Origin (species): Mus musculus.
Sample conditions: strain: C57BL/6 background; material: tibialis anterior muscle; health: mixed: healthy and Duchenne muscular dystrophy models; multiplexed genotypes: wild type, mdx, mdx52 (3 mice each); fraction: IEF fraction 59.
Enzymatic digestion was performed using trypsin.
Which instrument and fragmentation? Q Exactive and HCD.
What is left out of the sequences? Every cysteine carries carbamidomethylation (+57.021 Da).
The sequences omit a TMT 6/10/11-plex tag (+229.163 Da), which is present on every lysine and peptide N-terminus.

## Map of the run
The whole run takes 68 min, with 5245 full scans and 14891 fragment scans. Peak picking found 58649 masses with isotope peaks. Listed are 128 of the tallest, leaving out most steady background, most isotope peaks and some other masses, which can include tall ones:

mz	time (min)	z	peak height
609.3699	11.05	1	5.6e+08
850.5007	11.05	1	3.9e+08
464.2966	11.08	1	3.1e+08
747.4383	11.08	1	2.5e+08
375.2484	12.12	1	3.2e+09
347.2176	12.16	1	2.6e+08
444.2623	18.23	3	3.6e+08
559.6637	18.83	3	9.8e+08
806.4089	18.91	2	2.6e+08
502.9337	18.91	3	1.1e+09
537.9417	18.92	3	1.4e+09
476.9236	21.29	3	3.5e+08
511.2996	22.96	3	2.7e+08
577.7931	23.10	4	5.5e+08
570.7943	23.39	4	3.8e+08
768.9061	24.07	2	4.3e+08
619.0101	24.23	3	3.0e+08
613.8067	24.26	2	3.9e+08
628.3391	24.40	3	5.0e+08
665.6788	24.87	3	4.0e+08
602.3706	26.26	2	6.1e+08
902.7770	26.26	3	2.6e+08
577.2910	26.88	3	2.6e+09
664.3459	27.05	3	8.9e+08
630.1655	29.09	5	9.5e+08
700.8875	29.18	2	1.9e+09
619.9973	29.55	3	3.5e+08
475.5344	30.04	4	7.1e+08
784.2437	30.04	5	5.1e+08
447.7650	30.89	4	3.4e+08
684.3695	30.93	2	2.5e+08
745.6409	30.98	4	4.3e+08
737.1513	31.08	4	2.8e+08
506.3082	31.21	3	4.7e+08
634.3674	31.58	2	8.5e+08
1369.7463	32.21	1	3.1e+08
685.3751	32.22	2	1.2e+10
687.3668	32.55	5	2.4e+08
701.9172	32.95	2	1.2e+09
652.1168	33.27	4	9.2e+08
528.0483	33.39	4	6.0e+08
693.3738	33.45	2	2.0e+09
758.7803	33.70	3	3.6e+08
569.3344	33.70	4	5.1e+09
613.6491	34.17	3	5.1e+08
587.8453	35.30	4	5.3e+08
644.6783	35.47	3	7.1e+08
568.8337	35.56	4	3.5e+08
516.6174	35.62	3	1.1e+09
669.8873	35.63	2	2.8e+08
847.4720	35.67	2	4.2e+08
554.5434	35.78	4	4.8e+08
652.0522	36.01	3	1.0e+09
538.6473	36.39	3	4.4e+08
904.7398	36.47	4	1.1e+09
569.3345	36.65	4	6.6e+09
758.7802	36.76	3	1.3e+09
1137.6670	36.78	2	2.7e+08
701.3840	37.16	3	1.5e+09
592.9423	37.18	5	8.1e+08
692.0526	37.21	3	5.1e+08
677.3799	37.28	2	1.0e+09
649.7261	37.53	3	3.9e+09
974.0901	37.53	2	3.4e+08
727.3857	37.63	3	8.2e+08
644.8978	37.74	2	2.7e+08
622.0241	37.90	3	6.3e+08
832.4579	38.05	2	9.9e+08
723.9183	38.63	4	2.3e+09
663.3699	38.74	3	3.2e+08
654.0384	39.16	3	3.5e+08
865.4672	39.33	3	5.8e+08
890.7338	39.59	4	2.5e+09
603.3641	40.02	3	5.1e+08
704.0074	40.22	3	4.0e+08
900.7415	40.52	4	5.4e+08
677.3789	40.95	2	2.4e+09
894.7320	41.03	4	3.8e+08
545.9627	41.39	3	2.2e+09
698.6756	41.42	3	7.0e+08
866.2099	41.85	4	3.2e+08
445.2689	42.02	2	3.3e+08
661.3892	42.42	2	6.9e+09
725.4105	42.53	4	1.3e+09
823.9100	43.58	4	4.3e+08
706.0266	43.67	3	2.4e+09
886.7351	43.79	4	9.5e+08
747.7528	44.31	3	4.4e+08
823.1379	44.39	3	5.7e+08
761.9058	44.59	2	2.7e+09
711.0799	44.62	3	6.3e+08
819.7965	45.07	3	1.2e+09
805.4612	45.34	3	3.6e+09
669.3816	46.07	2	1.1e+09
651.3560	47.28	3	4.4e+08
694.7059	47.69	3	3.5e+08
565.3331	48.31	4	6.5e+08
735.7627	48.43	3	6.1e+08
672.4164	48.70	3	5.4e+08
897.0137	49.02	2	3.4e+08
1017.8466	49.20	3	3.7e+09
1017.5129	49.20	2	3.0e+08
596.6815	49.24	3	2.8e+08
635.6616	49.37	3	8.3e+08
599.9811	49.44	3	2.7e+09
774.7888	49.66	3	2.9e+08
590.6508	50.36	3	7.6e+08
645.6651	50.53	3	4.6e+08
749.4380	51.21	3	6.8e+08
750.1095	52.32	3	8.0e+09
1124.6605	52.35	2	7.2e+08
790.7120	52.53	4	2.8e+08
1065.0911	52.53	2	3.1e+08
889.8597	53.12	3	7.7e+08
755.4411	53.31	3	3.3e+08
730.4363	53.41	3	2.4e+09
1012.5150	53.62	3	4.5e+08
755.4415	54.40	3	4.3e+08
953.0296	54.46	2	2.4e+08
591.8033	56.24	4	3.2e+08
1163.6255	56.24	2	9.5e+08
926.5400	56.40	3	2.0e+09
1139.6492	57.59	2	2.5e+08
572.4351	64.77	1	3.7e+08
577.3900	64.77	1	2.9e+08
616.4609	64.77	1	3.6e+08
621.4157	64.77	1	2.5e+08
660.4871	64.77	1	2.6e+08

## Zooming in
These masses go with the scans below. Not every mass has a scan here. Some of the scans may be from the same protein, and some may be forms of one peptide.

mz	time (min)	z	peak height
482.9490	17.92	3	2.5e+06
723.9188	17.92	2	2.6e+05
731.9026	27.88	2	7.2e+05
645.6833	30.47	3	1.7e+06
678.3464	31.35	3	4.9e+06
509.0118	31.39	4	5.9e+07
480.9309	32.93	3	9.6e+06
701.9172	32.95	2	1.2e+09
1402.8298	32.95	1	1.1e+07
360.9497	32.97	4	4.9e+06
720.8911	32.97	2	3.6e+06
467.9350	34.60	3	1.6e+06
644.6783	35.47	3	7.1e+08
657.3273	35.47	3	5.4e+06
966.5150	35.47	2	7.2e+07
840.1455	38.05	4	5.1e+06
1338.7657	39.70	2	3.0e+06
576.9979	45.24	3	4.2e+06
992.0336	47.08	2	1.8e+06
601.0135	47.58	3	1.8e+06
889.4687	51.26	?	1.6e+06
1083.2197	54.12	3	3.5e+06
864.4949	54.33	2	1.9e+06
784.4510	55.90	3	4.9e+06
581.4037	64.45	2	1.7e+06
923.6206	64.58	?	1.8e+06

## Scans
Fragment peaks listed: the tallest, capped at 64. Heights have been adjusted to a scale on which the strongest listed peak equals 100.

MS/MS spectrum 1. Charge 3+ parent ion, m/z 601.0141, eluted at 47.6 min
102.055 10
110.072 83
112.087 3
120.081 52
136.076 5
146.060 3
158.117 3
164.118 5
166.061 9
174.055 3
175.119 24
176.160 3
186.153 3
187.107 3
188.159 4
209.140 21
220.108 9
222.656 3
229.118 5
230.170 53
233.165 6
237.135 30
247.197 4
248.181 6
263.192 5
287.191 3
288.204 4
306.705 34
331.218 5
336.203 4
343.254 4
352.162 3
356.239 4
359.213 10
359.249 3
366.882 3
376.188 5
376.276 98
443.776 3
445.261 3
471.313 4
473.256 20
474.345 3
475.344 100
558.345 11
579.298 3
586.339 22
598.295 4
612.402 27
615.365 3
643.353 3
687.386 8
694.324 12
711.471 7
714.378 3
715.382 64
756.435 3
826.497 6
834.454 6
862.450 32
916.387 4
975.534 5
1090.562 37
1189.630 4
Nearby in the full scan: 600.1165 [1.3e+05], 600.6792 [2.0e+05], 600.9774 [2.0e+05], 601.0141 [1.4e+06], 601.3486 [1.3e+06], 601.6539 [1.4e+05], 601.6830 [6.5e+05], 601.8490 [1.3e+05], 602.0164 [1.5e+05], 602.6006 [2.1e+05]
Call: ENLEFIDVHVK (firm, 99%)
Source protein: Leukocyte elastase inhibitor A (Serpinb1a, Q9D154)
Matched peaks: y2 (475.344), y1 (376.276), immonium H (110.072), b4 (715.382), tag ion (230.170), immonium F (120.081), b7 (1090.562), y3^2 (306.705), b5 (862.450), internal VH (237.135), y3 (612.402), b3 (586.339), internal VH-28 (209.140), b2 (473.256), a3 (558.345), immonium E (102.055), b1 (359.213), a4 (687.386), y4 (711.471), y5 (826.497), a5 (834.454), b6 (975.534), internal ID (229.118), internal FID (376.188), a1 (331.218), internal VHV (336.203), y4^2 (356.239), b8 (1189.630), internal DVH (352.162), y1-17 (359.249), a2 (445.261)

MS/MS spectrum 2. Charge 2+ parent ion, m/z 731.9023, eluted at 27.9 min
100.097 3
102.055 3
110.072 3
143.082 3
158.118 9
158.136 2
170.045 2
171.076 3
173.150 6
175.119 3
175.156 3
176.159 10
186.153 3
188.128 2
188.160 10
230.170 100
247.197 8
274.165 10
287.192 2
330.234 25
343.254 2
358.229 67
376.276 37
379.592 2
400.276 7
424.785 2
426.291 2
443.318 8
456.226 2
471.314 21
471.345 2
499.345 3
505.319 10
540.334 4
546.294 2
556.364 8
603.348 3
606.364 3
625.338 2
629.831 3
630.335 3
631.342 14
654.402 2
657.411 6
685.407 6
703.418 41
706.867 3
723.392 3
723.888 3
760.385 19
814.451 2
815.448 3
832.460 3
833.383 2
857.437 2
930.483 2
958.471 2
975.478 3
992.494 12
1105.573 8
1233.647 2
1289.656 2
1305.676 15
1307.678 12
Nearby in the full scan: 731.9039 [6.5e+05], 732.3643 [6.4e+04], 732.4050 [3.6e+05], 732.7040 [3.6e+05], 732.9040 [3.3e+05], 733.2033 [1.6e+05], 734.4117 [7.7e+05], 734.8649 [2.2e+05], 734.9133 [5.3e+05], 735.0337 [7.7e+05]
Call: QICEPTEK (firm, 99%)
Source protein: Myomesin 2 (Myom2, Q14BI5)
Matched peaks: tag ion (230.170), b1 (358.229), y4 (703.418), y1 (376.276), a1 (330.234), b2 (471.314), b4 (760.385), b3 (631.342), y6 (992.494), y2 (505.319), y7 (1105.573), a2 (443.318), y4-18 (685.407), parent-17^2 13C (723.888), y5 (832.460), parent-17^2 (723.392), a3 (603.348), immonium E (102.055), y3 (606.364), b5 (857.437), y5-18 (814.451)

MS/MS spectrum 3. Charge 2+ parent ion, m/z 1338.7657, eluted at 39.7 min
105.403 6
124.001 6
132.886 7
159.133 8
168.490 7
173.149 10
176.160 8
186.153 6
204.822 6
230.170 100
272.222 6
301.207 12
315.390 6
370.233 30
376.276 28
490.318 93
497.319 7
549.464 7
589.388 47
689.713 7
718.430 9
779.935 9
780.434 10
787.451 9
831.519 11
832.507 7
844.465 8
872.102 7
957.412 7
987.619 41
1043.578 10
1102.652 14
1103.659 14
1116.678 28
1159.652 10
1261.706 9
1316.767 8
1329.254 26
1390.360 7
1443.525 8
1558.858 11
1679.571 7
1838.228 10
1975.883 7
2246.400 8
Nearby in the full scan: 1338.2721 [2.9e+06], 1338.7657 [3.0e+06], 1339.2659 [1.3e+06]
Call: ATLKDDRGQDVSVLEVGGK with an M+2 precursor (good, 90%)
Source protein: Myomesin 2 (Myom2, Q14BI5)
Matched peaks: tag ion (230.170), y3 (490.318), y4 (589.388), b5 (987.619), y9 (1116.678), y1 (376.276), parent-17^2 (1329.254), b6 13C (1103.659), b6 (1102.652), b1 (301.207), b10 (1558.858), y6 (831.519), b10^2 13C (780.434), b15^2 (1043.578), b10^2 (779.935), y5 (718.430), y14^2 (844.465)

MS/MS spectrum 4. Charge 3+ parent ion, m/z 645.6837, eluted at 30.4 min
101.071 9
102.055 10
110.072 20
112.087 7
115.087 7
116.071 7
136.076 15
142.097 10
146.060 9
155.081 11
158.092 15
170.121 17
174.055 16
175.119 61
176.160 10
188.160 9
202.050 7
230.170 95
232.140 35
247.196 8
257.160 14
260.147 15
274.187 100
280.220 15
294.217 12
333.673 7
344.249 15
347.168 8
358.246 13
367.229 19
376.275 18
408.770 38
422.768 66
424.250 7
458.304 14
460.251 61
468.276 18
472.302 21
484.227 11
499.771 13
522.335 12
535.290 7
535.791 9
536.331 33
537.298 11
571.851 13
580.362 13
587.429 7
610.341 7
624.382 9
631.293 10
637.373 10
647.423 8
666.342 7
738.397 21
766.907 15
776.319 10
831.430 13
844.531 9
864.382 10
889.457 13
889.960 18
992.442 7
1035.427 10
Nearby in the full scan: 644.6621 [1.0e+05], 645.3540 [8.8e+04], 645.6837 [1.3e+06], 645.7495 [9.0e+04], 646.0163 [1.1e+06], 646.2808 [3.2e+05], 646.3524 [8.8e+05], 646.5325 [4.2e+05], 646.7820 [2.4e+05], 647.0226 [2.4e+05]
Call: KQEVQAW(diox)DGEVR (good, 90%)
Source protein: Ubiquitin carboxyl-terminal hydrolase 5 (Usp5, P56399)
Matched peaks: y2 (274.187), tag ion (230.170), b3^2 (422.768), y4 (460.251), y1 (175.119), b5^2 (536.331), b8^2 (738.397), b4^2 (472.302), y1-17 (158.092), b9^2 (766.907), y2-17 (257.160), b2^2 (358.246), b10^2 (831.430), b6^2 (571.851), b1^2 (294.217), y7 (864.382), y6-17 (776.319), immonium E (102.055), immonium Q (101.071), b3 (844.531), y8 (992.442), b1 (587.429), immonium R-17 (112.087)

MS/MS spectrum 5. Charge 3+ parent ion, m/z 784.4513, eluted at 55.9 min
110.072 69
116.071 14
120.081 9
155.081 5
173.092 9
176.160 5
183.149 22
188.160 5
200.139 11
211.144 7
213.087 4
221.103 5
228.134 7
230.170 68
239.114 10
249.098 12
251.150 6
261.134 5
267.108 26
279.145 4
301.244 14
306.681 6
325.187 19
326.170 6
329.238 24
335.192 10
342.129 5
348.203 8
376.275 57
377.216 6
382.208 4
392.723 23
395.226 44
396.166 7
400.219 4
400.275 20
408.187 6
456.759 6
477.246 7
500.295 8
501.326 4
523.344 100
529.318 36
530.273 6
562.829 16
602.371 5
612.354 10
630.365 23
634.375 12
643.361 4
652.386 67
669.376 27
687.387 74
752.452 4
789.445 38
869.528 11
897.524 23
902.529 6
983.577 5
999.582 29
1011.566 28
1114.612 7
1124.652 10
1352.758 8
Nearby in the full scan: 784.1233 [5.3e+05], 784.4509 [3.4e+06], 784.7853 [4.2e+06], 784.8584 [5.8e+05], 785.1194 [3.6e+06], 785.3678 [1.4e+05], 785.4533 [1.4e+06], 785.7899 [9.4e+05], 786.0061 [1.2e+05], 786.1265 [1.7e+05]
Call: VAETGPLNLIDPIHEFK (firm, 99%)
Source protein: Sterile alpha motif domain-containing protein 9-like (Samd9l, Q69Z37)
Matched peaks: y2 (523.344), b5 (687.387), immonium H (110.072), tag ion (230.170), y3 (652.386), y1 (376.275), y4^2 (395.226), y4 (789.445), b3 (529.318), y6 (999.582), b8 (1011.566), b5-18 (669.376), internal HE (267.108), b1 (329.238), b7 (897.524), b4 (630.365), internal PL-28 (183.149), b2 (400.275), internal PLN (325.187), a1 (301.244), internal HE-18 (249.098), y3-18 (634.375), a7 (869.528), internal LN-28 (200.139), internal HE-28 (239.114), b4-18 (612.354), b9 (1124.652), immonium F (120.081), internal PIH (348.203), b11 (1352.758), y6^2 (500.295), internal PL (211.144), internal LN (228.134), internal PIHE (477.246), y7 (1114.612), y5 (902.529), internal IH (251.150), internal IDP (326.170), internal GP (155.081), a8 (983.577), a4 (602.371), internal GPLN (382.208), a3 (501.326), internal DP (213.087)

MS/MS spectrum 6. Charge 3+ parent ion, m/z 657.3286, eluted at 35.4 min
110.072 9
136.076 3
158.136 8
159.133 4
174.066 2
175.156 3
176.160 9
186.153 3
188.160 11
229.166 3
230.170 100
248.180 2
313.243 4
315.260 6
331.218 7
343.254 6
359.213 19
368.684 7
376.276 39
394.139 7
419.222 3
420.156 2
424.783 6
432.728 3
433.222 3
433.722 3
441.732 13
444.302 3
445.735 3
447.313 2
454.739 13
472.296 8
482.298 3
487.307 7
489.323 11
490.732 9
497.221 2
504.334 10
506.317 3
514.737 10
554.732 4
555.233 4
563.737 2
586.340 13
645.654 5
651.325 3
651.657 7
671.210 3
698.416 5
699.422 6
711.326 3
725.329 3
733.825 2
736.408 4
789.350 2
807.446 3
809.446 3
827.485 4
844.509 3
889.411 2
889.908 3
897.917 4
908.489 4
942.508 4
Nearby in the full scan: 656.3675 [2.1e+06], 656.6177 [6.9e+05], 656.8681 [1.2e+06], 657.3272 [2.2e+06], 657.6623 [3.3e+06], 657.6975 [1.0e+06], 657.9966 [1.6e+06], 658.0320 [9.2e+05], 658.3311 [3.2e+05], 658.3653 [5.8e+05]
Call: no reliable match

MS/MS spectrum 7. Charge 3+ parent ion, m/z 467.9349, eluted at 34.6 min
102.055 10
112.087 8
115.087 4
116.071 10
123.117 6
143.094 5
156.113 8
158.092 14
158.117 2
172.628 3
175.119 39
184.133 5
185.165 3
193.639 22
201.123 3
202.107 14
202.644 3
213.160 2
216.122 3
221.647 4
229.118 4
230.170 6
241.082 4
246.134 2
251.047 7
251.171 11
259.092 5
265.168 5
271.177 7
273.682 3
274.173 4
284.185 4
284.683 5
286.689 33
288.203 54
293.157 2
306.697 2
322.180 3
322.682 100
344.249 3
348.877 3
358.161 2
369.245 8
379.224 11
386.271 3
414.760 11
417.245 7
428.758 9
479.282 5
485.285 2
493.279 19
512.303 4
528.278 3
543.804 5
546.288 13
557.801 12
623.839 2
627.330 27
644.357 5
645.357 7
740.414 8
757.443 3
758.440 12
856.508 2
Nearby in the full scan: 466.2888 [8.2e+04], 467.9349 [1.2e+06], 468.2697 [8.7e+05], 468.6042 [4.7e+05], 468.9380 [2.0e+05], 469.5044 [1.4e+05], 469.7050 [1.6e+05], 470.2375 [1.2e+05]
Call: RE(me)DLVEEIR (good, 90%)
Source protein: Histidine--tRNA ligase, cytoplasmic (Hars1, Q61035)
Matched peaks: b3^2 (322.682), y2 (288.203), y1 (175.119), b3-17 (627.330), b1^2 (193.639), b6^2 (493.279), y1-17 (158.092), y4 (546.288), b7^2 (557.801), y6 (758.440), b4^2 (379.224), immonium E (102.055), b5^2 (428.758), b4-17 (740.414), immonium R-17 (112.087), y5 (645.357), y2-17 (271.177), y3 (417.245), tag ion (230.170), b3 (644.357), internal E(me)D (259.092), b2^2 (265.168), internal E(me)D-18 (241.082), b2-17 (512.303), internal DL (229.118), b1 (386.271), b4 (757.443), internal LV-28 (185.165), internal DL-28 (201.123), y4-18 (528.278), internal LV (213.160), internal VEE (358.161), b5 (856.508)

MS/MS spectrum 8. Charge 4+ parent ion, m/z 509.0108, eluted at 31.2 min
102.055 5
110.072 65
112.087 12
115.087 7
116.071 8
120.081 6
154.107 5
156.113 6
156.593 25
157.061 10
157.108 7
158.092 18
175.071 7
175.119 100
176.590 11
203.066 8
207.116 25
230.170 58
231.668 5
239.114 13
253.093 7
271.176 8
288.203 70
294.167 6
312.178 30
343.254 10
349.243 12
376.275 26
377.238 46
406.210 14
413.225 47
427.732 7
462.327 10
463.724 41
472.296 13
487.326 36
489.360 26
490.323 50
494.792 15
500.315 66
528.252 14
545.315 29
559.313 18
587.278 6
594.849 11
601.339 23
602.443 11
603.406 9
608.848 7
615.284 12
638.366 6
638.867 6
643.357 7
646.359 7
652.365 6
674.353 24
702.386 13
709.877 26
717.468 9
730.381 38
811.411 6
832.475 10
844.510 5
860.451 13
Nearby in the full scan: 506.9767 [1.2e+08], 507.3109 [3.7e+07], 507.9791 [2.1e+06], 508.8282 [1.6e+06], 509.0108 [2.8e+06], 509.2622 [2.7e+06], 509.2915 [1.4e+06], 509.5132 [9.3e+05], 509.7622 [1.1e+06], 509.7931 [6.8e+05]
Call: FIINDREVSDSDTHR (firm, 99%)
Source protein: Myomesin 2 (Myom2, Q14BI5)
Matched peaks: y1 (175.119), immonium H (110.072), tag ion (230.170), b2 (490.323), y3 (413.225), b1 (377.238), y2 (312.178), b10^2 (709.877), y2^2 (156.593), y3^2 (207.116), b7^2 (559.313), y1-17 (158.092), b6^2 (494.792), y4 (528.252), internal TH (239.114), a1 (349.243), immonium R-17 (112.087), y5 (615.284), a2 (462.327), b5 (832.475), b3 (603.406), internal SD (203.066), b9-18^2 (643.357), y1-18 (157.108), internal SD-28 (175.071), b8^2 (608.848), immonium F (120.081), b9^2 (652.365), y2-18 (294.167), immonium E (102.055)

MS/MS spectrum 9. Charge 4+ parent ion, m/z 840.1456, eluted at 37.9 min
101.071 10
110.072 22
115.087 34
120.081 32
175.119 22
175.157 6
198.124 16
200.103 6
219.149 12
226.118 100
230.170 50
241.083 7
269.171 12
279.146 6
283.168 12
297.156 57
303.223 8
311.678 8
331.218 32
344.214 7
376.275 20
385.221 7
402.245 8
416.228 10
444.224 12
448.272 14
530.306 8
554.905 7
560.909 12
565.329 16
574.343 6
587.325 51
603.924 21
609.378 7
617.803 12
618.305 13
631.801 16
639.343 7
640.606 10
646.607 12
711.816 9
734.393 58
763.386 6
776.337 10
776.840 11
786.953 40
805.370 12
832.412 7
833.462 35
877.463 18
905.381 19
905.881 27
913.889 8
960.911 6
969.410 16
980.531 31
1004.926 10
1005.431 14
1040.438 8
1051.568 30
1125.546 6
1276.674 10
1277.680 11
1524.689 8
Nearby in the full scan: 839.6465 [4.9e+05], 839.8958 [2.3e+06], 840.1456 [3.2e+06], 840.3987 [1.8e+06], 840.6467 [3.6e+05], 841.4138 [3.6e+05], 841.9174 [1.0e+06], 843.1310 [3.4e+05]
Call: TPHGTSEEGHCEEEQAAPQAFVFGQNLR with an M+2 precursor (good, 95%)
Source protein: Ran-binding protein 3 (Ranbp3, Q9CT10)
Matched peaks: internal PQ (226.118), y6 (734.393), internal APQ (297.156), y5 (587.325), tag ion (230.170), y7 (833.462), b1 (331.218), immonium F (120.081), y8 (980.531), y9 (1051.568), b14^2 13C (905.881), y1 (175.119), immonium H (110.072), b14^3 (603.924), b14^2 (905.381), b3 (565.329), internal PQ-28 (198.124), b10^2 (631.801), b15^2 (969.410), b16^2 13C (1005.431), internal PQAF (444.224), b15^3 (646.607), b13^3 (560.909), b3^2 (283.168), y11 13C (1277.680), b12^2 13C (776.840), immonium Q (101.071), b16^2 (1004.926), y11 (1276.674), b12^2 (776.337), b11^2 (711.816), y4 (530.306), a1 (303.223), b4^2 (311.678), b17^2 (1040.438), y3 (402.245), y3-17 (385.221), internal QA (200.103), b9 (1125.546)

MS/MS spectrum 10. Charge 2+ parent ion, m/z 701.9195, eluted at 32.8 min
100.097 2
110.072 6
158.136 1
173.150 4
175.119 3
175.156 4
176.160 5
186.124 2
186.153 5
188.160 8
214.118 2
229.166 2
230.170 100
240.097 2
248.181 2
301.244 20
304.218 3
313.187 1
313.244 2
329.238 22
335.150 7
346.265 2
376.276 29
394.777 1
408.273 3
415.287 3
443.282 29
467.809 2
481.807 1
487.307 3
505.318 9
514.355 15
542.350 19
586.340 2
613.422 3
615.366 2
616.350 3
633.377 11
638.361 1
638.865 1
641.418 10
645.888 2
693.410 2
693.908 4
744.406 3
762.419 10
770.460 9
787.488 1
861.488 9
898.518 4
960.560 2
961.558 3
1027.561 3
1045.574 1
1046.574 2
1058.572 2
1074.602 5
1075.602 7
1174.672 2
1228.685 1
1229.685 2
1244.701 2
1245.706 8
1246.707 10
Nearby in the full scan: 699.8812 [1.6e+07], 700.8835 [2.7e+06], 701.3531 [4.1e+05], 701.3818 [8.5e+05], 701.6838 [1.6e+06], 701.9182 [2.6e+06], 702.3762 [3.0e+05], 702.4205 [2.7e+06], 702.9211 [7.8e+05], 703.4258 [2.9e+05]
Call: VNVVEQEK (firm, 99%)
Source protein: Alpha-enolase (Eno1, P17182)
Matched peaks: tag ion (230.170), y1 (376.276), b2 (443.282), b1 (329.238), a1 (301.244), b3 (542.350), a3 (514.355), y3 (633.377), b4 (641.418), y4 (762.419), y5 (861.488), y2 (505.318), b5 (770.460), y7 13C (1075.602), y7 (1074.602), b6 (898.518), parent-17^2 13C (693.908), y2-18 (487.307), y3-17 (616.350), b7 (1027.561), y4-18 (744.406), a2 (415.287), a4 (613.422), internal NV-28 (186.124), internal NV (214.118), parent-17^2 (693.410), y6 (960.560), y3-18 (615.366), internal NVV (313.187)

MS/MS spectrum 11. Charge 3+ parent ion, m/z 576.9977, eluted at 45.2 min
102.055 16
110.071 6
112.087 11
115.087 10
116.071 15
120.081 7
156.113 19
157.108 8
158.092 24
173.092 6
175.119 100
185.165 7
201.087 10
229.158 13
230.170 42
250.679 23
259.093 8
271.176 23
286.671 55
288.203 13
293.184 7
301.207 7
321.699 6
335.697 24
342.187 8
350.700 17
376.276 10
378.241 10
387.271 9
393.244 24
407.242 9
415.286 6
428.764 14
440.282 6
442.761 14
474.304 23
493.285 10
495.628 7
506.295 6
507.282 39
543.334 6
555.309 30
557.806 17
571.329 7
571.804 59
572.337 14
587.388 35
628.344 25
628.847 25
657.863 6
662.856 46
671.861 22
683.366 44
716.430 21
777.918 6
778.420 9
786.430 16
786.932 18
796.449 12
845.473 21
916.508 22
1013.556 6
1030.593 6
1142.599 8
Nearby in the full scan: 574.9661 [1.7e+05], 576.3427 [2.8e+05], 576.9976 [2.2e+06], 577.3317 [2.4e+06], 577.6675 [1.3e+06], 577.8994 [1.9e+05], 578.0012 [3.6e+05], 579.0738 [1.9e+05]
Call: ARDQLAEELSVLR (firm, 99%)
Source protein: Golgin subfamily A member 4 (Golga4, Q91VW5)
Matched peaks: y1 (175.119), b8^2 (571.804), b3^2 (286.671), b10-18^2 (662.856), b4-17 (683.366), tag ion (230.170), b7^2 (507.282), y5 (587.388), b3-17 (555.309), b9^2 (628.344), b9^2 13C (628.847), y1-17 (158.092), y4 (474.304), y2-17 (271.176), y8 (916.508), b10^2 (671.861), y6 (716.430), y7 (845.473), b4^2 (350.700), immonium E (102.055), b3 (572.337), b6^2 (442.761), y2 (288.203), b2^2 (229.158), b5-17 (796.449), immonium R-17 (112.087), internal AE (201.087), b5^2 (407.242), y3 (387.271), y1-18 (157.108), b8 (1142.599), b4-17^2 (342.187), internal EE (259.093), b1 (301.207), b7 (1013.556), y9-18^2 (506.295), b2-17 (440.282), internal AE-28 (173.092)

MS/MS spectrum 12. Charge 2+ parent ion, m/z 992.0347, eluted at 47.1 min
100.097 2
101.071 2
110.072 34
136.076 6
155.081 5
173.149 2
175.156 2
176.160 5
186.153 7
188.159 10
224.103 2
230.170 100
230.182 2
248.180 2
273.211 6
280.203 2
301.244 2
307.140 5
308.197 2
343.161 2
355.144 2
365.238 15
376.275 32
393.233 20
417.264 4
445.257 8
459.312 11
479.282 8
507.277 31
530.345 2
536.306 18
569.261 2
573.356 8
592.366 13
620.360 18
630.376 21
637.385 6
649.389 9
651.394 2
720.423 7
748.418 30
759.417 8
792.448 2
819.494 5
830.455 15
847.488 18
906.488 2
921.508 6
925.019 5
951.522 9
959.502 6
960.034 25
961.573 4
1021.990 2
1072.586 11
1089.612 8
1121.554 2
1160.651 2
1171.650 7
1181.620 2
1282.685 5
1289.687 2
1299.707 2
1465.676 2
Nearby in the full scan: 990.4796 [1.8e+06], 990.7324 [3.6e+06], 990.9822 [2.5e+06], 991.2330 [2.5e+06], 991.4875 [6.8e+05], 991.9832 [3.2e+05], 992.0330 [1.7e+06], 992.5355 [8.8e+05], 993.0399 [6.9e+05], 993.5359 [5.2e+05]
Call: YNLQVLEAEGNM(ox)K (firm, 99%)
Source protein: FAD synthase (Flad1, Q8R123)
Matched peaks: tag ion (230.170), y1 (376.275), b2 (507.277), b4 (748.418), parent-64^2 (960.034), y4-64 (630.376), b1 (393.233), b5 (847.488), b3 (620.360), b5-17 (830.455), a1 (365.238), a3 (592.366), b7-17 (1072.586), y2-64 (459.312), a2 (479.282), y3-64 (573.356), b7 (1089.612), y5-64 (759.417), y9-64 (1171.650), a4 (720.423), y7-64 (959.502), immonium Y (136.076), a5 (819.494), b9 (1289.687), y10-64 (1299.707), immonium Q (101.071), b8 (1160.651)

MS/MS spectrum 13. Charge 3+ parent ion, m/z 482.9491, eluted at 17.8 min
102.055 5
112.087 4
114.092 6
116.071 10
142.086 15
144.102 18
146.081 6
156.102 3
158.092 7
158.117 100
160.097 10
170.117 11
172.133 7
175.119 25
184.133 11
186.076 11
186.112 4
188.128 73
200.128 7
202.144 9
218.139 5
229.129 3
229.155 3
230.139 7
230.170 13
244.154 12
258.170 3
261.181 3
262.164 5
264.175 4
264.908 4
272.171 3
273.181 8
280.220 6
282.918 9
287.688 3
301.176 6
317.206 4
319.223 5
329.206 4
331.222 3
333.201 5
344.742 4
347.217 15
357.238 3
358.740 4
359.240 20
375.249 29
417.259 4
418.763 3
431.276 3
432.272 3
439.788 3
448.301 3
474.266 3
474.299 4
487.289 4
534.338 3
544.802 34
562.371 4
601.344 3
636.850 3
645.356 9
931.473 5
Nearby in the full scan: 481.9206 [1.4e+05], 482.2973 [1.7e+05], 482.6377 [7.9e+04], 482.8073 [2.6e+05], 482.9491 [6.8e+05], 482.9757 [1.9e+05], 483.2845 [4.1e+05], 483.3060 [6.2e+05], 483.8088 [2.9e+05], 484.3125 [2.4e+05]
Call: KEQEDLAR (firm, 99%)
Source protein: ADP-ribosylation factor GTPase-activating protein 3 (Arfgap3, Q9D8S3)
Matched peaks: b5^2 (544.802), y1 (175.119), y3 (359.240), tag ion (230.170), y1-17 (158.092), immonium E (102.055), b4^2 (487.289), b2^2 (358.740), immonium R-17 (112.087), b6^2 (601.344), y4 (474.266), y2-17 (229.129)

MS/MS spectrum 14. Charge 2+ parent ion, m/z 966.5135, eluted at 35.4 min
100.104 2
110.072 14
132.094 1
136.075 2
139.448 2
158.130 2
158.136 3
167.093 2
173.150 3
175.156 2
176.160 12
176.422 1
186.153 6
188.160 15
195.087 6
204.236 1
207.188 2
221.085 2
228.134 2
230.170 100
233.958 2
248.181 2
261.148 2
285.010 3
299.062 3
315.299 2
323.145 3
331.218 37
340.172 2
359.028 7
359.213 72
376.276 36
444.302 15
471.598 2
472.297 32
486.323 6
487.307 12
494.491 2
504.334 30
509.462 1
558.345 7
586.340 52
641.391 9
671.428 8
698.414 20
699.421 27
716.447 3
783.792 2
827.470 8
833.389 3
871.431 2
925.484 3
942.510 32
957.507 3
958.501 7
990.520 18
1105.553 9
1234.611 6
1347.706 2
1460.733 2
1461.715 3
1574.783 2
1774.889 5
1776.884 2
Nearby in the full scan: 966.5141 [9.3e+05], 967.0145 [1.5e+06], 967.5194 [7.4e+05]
Call: EINLQDYEGHQK (firm, 99%)
Source protein: Fibrinogen alpha chain (Fga, E9PV24)
Matched peaks: tag ion (230.170), b1 (359.213), b3 (586.340), a1 (331.218), y1 (376.276), b6 (942.510), b2 (472.297), y2 (504.334), b4 (699.421), y4 (698.414), y6 (990.520), a2 (444.302), immonium H (110.072), y2-17 (487.307), y3 (641.391), a4 (671.428), a3 (558.345), internal GH (195.087), b8 (1234.611), y2-18 (486.323), b6-17 (925.484), parent-18^2 (957.507), internal GHQ (323.145), y10 (1460.733), internal IN (228.134), immonium Y (136.075), internal GH-28 (167.093)

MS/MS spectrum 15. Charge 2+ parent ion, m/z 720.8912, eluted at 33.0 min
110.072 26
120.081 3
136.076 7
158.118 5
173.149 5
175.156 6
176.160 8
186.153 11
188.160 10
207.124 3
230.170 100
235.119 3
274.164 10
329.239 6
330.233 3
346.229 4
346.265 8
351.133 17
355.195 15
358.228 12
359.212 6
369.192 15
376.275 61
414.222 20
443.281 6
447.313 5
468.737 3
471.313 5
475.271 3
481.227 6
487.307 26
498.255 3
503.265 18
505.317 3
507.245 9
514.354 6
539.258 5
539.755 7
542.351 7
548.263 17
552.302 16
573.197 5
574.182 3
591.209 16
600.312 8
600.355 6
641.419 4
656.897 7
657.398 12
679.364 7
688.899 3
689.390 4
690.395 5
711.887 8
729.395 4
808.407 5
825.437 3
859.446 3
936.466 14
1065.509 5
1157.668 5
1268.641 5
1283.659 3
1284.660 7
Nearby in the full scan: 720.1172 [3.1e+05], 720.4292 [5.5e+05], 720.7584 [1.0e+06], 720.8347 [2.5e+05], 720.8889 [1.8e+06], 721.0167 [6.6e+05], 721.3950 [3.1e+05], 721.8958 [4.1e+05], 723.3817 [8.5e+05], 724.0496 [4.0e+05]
Against scan 10, the neutral mass is about 37.94 Da heavier. Shared peaks include scan 10's b1, b2, b3, b4, y1 and y2. Moved by the same mass: scan 10's b5 to 808.407, b6 to 936.466, b7 to 1065.509.
Call: VNVVEQEK with a calcium ion in place of two protons (+37.947 Da) (unlocalised) (good, 90%)
Source protein: Alpha-enolase (Eno1, P17182)
Matched peaks: tag ion (230.170), y1 (376.275), y2-18 (487.307), y7-17^2 (548.263), b6 (936.466), parent-18^2 (711.887), b3 (542.351), b2 (443.281), b1 (329.239), a3 (514.354), b7 (1065.509), b5 (808.407), b4 (641.419), y2 (505.317)

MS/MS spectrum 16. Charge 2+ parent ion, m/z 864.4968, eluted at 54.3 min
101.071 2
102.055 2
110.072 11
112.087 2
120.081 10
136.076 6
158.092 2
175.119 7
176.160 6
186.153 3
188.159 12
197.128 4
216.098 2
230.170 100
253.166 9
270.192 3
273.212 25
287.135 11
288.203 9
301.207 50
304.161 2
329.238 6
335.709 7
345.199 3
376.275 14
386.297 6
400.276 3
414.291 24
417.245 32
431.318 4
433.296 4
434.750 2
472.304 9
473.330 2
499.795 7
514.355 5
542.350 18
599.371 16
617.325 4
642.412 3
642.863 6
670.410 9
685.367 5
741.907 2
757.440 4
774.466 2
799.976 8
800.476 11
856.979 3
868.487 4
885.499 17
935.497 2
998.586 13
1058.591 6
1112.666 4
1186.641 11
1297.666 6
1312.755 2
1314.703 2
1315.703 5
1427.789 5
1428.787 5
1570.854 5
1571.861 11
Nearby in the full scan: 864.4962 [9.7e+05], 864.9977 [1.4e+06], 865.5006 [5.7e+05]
Call: ALQGASQIIAEIRE (firm, 99%)
Source protein: Dynamin-1-like protein (Dnm1l, Q8K1M6)
Matched peaks: tag ion (230.170), b1 (301.207), y3 (417.245), a1 (273.212), b2 (414.291), b3 (542.350), b7 (885.499), b4 (599.371), b8 (998.586), y11 (1186.641), y2-17 (287.135), b5 (670.410), a2 (386.297), y9 (1058.591), y12-17 (1297.666), y13 13C (1428.787), a3 (514.355), y13 (1427.789), b6 (757.440), y5 (617.325), internal IR (270.192), a5 (642.412), y2 (304.161), immonium R-17 (112.087), y12 (1314.703), internal SQ (216.098), immonium E (102.055), immonium Q (101.071)

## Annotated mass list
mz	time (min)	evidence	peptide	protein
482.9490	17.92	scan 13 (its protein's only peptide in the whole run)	KEQEDLAR	Arfgap3 (rests on one peptide)
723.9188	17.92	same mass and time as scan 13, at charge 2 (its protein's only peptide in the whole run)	KEQEDLAR	Arfgap3 (rests on one peptide)
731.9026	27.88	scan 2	QICEPTEK	Myom2
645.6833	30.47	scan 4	KQEVQAW(diox)DGEVR	Usp5
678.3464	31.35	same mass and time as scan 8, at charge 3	FIINDREVSDSDTHR	Myom2
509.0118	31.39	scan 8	FIINDREVSDSDTHR	Myom2
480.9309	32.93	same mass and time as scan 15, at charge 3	VNVVEQEK plus a calcium ion in place of two protons (+37.947 Da), site not determined	Eno1
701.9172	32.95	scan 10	VNVVEQEK	Eno1
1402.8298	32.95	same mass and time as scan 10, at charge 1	VNVVEQEK	Eno1
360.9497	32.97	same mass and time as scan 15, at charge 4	VNVVEQEK plus a calcium ion in place of two protons (+37.947 Da), site not determined	Eno1
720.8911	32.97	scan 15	VNVVEQEK with a calcium ion in place of two protons (+37.947 Da); the site is not settled	Eno1
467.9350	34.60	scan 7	RE(me)DLVEEIR	Hars1
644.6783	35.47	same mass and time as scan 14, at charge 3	EINLQDYEGHQK	Fga
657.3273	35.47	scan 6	unlabelled	-
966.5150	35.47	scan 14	EINLQDYEGHQK	Fga
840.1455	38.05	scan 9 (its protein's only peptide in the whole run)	TPHGTSEEGHCEEEQAAPQAFVFGQNLR with an M+2 precursor	Ranbp3 (rests on one peptide)
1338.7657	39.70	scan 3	ATLKDDRGQDVSVLEVGGK with an M+2 precursor	Myom2
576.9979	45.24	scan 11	ARDQLAEELSVLR	Golga4
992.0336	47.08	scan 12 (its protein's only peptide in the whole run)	YNLQVLEAEGNM(ox)K	Flad1 (rests on one peptide)
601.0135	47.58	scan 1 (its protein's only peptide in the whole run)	ENLEFIDVHVK	Serpinb1a (rests on one peptide)
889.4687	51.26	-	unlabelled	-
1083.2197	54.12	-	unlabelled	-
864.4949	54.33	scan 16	ALQGASQIIAEIRE	Dnm1l
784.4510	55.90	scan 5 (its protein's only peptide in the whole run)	VAETGPLNLIDPIHEFK	Samd9l (rests on one peptide)
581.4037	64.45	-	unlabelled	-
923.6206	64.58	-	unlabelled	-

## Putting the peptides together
- Scans 2, 3 and 8: 3 peptides of Myomesin 2 (Myom2, Q14BI5). These scans cover residues 1049-1063, 1200-1218 and 1289-1296 of its 1463 residues.